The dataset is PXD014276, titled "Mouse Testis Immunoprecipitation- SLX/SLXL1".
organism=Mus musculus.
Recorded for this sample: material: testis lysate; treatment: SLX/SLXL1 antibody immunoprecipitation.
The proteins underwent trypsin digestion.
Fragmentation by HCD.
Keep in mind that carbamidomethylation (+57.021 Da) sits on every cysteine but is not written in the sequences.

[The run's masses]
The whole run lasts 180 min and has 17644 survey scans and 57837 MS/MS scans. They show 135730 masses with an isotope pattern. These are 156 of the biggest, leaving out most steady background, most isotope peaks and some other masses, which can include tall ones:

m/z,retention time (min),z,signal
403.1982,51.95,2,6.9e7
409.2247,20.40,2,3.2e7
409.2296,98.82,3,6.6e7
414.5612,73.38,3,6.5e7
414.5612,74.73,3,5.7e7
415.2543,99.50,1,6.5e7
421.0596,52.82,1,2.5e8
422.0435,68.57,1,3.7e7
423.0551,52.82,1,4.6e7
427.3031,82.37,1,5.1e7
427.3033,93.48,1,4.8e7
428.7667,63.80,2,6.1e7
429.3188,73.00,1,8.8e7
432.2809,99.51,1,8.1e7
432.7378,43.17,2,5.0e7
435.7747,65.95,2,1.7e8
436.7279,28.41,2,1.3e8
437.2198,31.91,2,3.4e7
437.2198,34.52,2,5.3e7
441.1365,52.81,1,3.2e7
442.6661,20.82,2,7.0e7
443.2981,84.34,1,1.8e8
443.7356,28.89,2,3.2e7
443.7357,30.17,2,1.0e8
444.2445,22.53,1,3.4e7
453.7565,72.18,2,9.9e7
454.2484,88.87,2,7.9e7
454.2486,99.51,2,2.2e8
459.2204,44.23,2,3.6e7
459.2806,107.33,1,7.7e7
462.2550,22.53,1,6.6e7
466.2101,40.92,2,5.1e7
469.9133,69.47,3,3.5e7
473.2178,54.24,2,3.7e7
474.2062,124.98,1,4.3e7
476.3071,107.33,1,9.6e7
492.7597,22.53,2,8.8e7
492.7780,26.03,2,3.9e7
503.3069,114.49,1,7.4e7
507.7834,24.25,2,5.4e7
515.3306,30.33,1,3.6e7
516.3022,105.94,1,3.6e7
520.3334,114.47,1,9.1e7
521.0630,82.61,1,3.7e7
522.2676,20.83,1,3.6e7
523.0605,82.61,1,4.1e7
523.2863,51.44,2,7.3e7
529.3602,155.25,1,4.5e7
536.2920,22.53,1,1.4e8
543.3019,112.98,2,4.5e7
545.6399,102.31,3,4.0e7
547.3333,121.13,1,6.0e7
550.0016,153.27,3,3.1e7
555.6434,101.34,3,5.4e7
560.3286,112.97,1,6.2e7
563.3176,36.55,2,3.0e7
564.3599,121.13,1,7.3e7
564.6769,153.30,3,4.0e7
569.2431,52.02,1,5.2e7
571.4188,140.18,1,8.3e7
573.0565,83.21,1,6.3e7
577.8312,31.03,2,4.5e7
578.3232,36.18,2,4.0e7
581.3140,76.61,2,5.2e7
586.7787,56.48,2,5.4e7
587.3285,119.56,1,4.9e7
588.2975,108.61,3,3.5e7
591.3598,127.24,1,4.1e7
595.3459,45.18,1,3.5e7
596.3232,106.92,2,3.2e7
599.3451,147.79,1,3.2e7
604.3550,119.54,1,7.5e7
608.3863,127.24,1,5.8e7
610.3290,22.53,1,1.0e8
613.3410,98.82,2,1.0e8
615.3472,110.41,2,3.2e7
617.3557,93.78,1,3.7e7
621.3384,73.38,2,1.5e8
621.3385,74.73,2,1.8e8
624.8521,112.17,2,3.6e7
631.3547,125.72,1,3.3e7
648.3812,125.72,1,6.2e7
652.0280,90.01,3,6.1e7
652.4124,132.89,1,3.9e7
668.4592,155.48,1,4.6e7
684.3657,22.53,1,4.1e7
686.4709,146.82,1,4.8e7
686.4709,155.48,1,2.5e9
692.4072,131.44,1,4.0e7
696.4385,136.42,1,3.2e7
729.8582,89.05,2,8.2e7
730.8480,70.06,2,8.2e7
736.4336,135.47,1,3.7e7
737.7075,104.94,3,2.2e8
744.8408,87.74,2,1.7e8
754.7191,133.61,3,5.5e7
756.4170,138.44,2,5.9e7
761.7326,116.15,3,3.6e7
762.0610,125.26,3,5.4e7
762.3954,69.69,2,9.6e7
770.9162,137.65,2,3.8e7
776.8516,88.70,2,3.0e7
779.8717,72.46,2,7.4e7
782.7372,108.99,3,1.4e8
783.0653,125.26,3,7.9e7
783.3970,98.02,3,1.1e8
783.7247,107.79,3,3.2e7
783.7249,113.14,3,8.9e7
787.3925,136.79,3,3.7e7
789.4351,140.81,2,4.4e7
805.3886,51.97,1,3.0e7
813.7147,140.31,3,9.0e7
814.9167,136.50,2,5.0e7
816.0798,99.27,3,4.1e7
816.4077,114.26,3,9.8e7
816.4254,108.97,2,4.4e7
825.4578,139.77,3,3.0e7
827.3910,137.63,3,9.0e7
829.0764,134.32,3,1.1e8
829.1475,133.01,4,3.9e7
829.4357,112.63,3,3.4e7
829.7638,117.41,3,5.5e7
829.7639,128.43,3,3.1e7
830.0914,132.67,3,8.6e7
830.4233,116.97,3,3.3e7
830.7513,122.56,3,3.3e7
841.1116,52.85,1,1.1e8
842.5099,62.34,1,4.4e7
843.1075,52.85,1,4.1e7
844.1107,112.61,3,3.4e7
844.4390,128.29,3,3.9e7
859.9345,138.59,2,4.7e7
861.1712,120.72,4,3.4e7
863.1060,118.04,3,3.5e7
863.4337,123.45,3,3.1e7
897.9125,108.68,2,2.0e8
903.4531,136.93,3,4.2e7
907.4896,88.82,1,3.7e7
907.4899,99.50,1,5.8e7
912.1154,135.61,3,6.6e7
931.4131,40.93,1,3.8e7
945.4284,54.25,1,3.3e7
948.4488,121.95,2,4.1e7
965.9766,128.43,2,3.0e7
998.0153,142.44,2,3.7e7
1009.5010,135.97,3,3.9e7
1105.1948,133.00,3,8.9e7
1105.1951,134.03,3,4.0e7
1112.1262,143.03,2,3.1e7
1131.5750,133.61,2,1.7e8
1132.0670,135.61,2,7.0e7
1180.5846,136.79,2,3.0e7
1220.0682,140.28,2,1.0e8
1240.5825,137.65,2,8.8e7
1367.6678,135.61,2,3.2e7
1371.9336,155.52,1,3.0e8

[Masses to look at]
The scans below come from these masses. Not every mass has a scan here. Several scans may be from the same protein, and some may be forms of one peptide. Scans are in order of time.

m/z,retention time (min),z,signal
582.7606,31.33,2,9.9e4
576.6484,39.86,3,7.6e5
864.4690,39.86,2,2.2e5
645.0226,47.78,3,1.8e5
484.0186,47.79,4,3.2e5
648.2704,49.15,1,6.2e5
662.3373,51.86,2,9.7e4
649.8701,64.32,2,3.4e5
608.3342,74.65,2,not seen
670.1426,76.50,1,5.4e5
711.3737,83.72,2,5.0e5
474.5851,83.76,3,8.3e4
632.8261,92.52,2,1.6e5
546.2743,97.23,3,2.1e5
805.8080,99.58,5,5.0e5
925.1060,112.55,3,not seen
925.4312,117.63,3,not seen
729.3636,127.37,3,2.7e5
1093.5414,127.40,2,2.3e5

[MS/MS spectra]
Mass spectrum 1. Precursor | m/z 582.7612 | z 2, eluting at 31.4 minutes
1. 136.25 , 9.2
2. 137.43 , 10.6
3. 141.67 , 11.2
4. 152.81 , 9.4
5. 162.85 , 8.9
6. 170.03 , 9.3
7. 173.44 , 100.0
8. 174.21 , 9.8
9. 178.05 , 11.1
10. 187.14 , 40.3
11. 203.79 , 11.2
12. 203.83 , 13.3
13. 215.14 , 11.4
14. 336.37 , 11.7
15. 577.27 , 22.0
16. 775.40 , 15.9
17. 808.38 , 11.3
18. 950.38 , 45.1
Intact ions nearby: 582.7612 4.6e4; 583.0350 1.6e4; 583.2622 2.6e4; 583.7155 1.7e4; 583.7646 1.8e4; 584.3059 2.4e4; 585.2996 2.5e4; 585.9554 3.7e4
Match: TLDEEGNSSGR
Reliability: tentative, 60%
From: Centrosomal protein of 57 kDa (Cep57, Q8CEE0), if the peptide is right
Marked peaks: {"187.14": "a2", "215.14": "b2", "577.27": "y6", "950.38": "y9"}

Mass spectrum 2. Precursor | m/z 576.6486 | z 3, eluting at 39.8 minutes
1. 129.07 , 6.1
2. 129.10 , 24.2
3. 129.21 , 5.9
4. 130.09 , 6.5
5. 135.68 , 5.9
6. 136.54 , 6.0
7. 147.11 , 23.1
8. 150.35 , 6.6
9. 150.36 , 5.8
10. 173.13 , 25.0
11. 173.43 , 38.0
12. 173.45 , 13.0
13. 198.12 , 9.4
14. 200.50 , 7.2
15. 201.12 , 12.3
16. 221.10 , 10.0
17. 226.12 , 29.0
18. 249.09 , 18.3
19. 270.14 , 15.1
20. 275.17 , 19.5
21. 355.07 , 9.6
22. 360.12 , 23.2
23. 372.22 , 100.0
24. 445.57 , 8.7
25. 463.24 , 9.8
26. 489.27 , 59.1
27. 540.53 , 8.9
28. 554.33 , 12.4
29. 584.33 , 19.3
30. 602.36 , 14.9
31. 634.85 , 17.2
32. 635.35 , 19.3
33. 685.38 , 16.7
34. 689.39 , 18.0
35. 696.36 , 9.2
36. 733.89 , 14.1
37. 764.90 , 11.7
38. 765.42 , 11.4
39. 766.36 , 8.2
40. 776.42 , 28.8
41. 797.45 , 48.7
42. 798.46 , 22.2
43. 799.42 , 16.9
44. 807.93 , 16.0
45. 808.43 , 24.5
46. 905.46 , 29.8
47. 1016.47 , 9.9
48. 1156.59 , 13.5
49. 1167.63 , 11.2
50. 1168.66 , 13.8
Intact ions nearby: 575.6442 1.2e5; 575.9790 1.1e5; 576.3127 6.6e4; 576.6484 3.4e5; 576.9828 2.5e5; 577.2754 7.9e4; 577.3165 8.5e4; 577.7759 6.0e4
Match: ISSATTGGQKPNTLPQK
Reliability: firm, 99%
From: Tubulin polyglutamylase TTLL5 (Ttll5, Q8CHB8)
Marked peaks: {"129.10": "y1-H2O", "130.09": "y1-NH3", "147.11": "y1", "173.13": "a2", "201.12": "b2", "270.14": "b3-H2O", "275.17": "y2", "372.22": "y3", "584.33": "y11 2+", "634.85": "y12 2+", "635.35": "y12 2+ isotope", "685.38": "y13 2+", "797.45": "y7", "799.42": "y16-NH3 2+", "807.93": "y16 2+", "808.43": "y16 2+ isotope", "1167.63": "y11"}

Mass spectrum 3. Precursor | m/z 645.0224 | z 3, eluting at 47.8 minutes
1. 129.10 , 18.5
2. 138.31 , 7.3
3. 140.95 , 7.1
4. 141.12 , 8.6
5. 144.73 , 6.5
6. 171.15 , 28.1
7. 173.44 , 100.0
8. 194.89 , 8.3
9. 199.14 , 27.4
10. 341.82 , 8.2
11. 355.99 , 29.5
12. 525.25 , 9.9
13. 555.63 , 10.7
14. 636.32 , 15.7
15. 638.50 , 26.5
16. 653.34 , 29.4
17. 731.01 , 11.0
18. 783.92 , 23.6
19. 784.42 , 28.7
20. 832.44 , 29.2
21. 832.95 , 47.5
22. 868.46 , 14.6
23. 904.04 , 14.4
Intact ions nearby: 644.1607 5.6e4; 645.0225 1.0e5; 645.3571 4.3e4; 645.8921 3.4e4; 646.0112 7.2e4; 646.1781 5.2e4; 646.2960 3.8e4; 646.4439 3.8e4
Match: VVAPPNSSTLVSKPASNHK
Reliability: good, 90%
From: Tubulin polyglutamylase TTLL5 (Ttll5, Q8CHB8)
Marked peaks: {"129.10": "y1-H2O", "171.15": "a2", "199.14": "b2", "653.34": "y6", "783.92": "y15 2+", "784.42": "y15 2+ isotope", "832.44": "y16 2+", "832.95": "y16 2+ isotope", "868.46": "y8"}

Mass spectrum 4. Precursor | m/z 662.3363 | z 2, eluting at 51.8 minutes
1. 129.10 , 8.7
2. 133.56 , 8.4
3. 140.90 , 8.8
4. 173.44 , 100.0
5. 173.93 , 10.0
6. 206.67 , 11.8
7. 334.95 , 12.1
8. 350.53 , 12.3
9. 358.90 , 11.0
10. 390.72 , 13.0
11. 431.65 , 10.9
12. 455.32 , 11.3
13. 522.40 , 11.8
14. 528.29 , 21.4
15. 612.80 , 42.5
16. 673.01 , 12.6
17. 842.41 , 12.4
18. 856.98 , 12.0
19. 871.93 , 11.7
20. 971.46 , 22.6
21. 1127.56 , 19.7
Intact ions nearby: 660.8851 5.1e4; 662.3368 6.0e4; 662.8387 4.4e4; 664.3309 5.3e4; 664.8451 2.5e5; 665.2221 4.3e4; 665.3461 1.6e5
Match: VPGVENAEGPAQR
Reliability: good, 90%
From: Protein phosphatase 1 regulatory subunit 12C (Ppp1r12c, Q3UMT1)
Marked peaks: {"528.29": "y5", "612.80": "y12 2+", "842.41": "y8", "971.46": "y9", "1127.56": "y11"}

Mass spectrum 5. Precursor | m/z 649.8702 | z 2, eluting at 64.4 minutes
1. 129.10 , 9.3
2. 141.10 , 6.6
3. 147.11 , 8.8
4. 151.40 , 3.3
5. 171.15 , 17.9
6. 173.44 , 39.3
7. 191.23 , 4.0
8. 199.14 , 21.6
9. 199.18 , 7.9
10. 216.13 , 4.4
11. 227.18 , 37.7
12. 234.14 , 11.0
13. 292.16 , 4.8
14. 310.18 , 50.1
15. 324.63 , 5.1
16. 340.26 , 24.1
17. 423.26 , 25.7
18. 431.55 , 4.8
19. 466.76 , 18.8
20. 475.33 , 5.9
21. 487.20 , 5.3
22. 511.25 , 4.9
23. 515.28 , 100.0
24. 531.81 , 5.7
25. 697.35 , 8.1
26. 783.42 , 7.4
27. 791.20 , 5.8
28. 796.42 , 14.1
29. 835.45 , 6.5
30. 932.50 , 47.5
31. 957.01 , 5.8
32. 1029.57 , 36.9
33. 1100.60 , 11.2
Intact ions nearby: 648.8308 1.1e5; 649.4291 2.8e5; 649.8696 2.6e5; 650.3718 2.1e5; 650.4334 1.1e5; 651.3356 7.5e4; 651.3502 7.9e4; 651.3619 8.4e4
Relative to scan 3, this peptide measures about 634.32 Da lighter. The peaks in common include scan 3's b2. Shifted by that mass, divided by the ion's charge: scan 3's y8 to 234.14 (y2 here), y15 2+ to 466.76 (y9 2+ here), y16 2+ to 515.28 (y10 2+ here).
Match: VVAPPNSSTLVSK
Reliability: firm, 99%
From: Tubulin polyglutamylase TTLL5 (Ttll5, Q8CHB8)
Marked peaks: {"129.10": "y1-H2O", "147.11": "y1", "171.15": "a2", "199.14": "b2", "216.13": "y2-H2O", "234.14": "y2", "466.76": "y9 2+", "515.28": "y10 2+", "835.45": "y8", "932.50": "y9", "1029.57": "y10", "1100.60": "y11"}

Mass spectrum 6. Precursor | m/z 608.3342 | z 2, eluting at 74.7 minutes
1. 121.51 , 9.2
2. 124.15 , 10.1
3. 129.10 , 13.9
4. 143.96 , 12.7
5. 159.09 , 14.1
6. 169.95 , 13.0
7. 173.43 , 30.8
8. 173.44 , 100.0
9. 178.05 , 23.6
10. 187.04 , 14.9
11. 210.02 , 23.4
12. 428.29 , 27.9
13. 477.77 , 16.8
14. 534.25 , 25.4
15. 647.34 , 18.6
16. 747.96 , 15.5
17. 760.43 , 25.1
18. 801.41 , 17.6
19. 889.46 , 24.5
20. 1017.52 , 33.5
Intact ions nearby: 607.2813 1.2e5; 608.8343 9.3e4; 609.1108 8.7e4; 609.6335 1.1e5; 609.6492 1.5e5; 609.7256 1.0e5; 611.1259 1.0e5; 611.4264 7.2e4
Match: VVQEILETER
Reliability: firm, 99%
From: Pleckstrin homology domain containing, family G (with RhoGef domain) member 1 (Plekhg1, A0A5F8MPP0)
Marked peaks: {"534.25": "y4", "647.34": "y5", "760.43": "y6", "889.46": "y7", "1017.52": "y8"}

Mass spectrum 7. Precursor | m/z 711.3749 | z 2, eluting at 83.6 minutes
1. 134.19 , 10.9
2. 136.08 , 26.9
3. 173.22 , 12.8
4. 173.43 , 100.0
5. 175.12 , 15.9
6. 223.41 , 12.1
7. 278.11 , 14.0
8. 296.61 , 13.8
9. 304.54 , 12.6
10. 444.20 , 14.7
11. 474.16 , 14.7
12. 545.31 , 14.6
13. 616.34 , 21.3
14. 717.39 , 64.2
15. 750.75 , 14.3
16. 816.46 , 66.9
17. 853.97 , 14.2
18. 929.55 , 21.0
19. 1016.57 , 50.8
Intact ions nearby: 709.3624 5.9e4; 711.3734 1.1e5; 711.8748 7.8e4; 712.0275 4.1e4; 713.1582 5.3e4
Match: YNQSLVTAELQR
Reliability: firm, 99%
From: Tubulin polyglutamylase TTLL5 (Ttll5, Q8CHB8)
Marked peaks: {"136.08": "imm Y", "175.12": "y1", "278.11": "b2", "545.31": "y4", "616.34": "y5", "717.39": "y6", "816.46": "y7", "929.55": "y8", "1016.57": "y9"}

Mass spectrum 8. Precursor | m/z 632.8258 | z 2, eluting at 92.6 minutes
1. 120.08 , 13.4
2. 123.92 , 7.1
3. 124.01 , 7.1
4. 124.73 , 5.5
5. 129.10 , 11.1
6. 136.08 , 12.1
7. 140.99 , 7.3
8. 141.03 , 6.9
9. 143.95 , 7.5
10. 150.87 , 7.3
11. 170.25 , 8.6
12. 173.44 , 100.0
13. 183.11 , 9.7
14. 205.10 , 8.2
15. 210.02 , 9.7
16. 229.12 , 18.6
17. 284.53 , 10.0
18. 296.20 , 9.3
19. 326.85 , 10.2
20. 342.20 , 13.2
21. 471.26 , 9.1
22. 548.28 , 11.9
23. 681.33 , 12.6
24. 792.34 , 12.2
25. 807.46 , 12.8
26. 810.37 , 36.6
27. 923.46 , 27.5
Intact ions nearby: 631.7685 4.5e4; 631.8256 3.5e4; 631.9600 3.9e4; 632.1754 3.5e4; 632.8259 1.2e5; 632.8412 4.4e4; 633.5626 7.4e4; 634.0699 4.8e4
Match: LDLLEQEYNK
Reliability: good, 90%
From: Centrosomal protein of 57 kDa (Cep57, Q8CEE0)
Marked peaks: {"129.10": "y1-H2O", "136.08": "imm Y", "229.12": "b2", "342.20": "b3", "681.33": "y5", "810.37": "y6", "923.46": "y7"}

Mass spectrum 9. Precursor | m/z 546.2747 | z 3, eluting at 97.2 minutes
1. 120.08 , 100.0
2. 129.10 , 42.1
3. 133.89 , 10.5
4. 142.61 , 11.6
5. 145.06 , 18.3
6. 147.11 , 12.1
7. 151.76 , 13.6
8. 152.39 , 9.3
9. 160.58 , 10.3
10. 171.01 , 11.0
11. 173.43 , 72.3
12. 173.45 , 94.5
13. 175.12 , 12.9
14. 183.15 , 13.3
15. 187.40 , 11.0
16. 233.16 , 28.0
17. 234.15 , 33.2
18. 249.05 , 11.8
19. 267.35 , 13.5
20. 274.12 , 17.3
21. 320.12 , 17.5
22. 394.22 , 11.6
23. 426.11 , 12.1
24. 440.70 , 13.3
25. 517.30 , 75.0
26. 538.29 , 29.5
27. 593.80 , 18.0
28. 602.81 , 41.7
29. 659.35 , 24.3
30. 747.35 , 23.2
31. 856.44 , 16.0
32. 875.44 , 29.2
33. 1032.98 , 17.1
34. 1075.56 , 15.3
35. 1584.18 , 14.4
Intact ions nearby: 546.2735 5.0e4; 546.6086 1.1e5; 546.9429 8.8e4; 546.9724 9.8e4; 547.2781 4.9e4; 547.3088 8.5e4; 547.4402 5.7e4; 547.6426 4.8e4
Match: unassigned

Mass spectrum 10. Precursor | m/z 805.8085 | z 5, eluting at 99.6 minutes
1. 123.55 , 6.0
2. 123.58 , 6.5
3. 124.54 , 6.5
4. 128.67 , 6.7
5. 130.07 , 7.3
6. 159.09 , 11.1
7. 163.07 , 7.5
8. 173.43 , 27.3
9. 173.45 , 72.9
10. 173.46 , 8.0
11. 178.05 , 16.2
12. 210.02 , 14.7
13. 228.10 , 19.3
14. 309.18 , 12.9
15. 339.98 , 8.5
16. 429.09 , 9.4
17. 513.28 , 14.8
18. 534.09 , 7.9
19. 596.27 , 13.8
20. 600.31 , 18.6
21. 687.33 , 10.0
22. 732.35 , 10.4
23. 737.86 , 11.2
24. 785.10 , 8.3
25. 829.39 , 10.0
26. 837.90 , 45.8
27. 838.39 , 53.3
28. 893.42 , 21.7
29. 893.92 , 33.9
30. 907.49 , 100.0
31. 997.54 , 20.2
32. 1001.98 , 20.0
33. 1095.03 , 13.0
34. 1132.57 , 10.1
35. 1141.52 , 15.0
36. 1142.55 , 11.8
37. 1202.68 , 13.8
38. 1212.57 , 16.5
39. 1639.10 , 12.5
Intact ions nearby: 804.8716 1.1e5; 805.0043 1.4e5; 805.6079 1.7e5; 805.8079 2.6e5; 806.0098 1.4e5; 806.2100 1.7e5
Match: SSASTPPTLRPVISPSGPTWSIQPDLHASETHSSPPGSR with an M+3 precursor
Reliability: tentative, 60%
From: Tubulin polyglutamylase TTLL5 (Ttll5, Q8CHB8), if the peptide is right
Marked peaks: {"159.09": "imm W", "228.10": "b3-H2O", "513.28": "y5", "600.31": "y6", "687.33": "y7", "829.39": "y16-NH3 2+", "837.90": "y16 2+", "838.39": "y16 2+ isotope", "893.42": "y17-NH3 2+", "893.92": "y17-NH3 2+ isotope", "1001.98": "y19 2+", "1095.03": "y20 2+", "1141.52": "y11", "1212.57": "y12"}

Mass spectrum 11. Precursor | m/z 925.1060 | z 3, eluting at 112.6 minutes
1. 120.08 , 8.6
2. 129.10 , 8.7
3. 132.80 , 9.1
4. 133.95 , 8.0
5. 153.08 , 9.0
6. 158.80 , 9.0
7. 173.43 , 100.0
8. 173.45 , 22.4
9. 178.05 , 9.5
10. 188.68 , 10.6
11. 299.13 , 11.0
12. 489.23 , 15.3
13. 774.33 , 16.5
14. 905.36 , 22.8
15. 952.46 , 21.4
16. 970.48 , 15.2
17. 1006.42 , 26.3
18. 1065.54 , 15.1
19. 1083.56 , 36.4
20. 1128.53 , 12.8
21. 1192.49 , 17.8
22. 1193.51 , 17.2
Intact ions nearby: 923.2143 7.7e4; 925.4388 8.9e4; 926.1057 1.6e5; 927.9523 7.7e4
Match: HQAIFGSQTLPNSSLWTMNNGPGCR
Reliability: good, 90%
From: Tubulin polyglutamylase TTLL5 (Ttll5, Q8CHB8)
Marked peaks: {"120.08": "imm F", "299.13": "int. PNS", "489.23": "y4", "774.33": "y7", "952.46": "b9-H2O", "970.48": "b9", "1006.42": "y9", "1083.56": "b10"}

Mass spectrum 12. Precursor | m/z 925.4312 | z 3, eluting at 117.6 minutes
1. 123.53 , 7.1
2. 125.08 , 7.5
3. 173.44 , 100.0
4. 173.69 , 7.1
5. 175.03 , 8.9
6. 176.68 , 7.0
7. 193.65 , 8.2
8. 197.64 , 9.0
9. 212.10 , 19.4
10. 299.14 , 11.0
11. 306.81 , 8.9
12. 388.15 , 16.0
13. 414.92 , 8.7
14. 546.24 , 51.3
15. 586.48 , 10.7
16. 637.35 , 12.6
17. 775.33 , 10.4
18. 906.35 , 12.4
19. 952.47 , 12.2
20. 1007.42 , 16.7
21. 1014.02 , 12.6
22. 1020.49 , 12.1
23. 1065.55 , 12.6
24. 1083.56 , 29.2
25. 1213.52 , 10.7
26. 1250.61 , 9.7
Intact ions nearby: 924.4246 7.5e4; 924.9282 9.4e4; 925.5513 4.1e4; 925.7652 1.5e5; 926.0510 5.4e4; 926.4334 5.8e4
Match: HQAIFGSQTLPNSSLWTMNN(+0.98)GPGCR
Reliability: tentative, 60%
From: Tubulin polyglutamylase TTLL5 (Ttll5, Q8CHB8), if the peptide is right
Marked peaks: {"212.10": "int. GPG", "299.14": "int. PNS", "546.24": "y5", "775.33": "y7", "906.35": "y8", "952.47": "b9-H2O", "1007.42": "y9", "1065.55": "b10-H2O", "1083.56": "b10"}

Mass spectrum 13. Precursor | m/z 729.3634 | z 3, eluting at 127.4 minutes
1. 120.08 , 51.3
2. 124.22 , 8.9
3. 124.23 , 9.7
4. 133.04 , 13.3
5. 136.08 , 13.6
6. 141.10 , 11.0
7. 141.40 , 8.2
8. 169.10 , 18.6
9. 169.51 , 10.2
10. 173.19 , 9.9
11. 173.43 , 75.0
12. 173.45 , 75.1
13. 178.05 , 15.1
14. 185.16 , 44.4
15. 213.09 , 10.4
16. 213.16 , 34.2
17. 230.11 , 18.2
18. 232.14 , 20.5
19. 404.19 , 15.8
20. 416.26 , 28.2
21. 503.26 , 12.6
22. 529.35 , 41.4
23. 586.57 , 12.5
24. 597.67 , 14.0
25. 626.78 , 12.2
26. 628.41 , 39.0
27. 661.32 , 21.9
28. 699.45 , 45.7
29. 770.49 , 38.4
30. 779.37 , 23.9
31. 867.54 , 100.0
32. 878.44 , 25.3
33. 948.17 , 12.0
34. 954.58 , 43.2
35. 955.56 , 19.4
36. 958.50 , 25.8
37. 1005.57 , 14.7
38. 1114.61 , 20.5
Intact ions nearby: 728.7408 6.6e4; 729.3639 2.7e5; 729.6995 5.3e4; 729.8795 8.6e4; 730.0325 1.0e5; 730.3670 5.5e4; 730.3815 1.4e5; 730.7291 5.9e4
Match: LVYTNCSSFCSPAAVLLQR
Reliability: firm, 99%
From: Tubulin polyglutamylase TTLL5 (Ttll5, Q8CHB8)
Marked peaks: {"120.08": "imm F", "133.04": "imm C(cam)", "136.08": "imm Y", "141.10": "int. PA-CO", "169.10": "int. PA", "185.16": "a2", "213.16": "b2", "416.26": "y3", "529.35": "y4", "628.41": "y5", "699.45": "y6", "770.49": "y7", "867.54": "y8", "954.58": "y9", "1114.61": "y10"}

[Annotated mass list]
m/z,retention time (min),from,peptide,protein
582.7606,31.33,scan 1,TLDEEGNSSGR (uncertain),"Cep57, if the peptide is right"
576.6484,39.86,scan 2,ISSATTGGQKPNTLPQK,Ttll5
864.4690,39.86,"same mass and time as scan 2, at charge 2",ISSATTGGQKPNTLPQK,Ttll5
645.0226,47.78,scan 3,VVAPPNSSTLVSKPASNHK,Ttll5
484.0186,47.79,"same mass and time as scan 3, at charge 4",VVAPPNSSTLVSKPASNHK,Ttll5
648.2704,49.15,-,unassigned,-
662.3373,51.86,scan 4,VPGVENAEGPAQR,Ppp1r12c
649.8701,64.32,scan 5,VVAPPNSSTLVSK,Ttll5
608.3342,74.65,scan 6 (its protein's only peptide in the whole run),VVQEILETER,Plekhg1 (rests on one peptide)
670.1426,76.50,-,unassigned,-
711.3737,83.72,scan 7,YNQSLVTAELQR,Ttll5
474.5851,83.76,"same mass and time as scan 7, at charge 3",YNQSLVTAELQR,Ttll5
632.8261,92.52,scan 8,LDLLEQEYNK,Cep57
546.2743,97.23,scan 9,unassigned,-
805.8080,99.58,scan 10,SSASTPPTLRPVISPSGPTWSIQPDLHASETHSSPPGSR with an M+3 precursor (uncertain),"Ttll5, if the peptide is right"
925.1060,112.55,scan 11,HQAIFGSQTLPNSSLWTMNNGPGCR,Ttll5
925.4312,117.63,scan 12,HQAIFGSQTLPNSSLWTMNN(+0.98)GPGCR (uncertain),"Ttll5, if the peptide is right"
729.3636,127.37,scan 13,LVYTNCSSFCSPAAVLLQR,Ttll5
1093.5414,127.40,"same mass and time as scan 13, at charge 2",LVYTNCSSFCSPAAVLLQR,Ttll5

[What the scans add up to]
- Scans 2, 3, 5, 7, 11 and 13: 6 peptides of Tubulin polyglutamylase TTLL5 (Ttll5, Q8CHB8). These scans cover residues 891-909, 1039-1050 and 1188-1248 of its 1328 residues. Scans 10 and 12 may belong here too.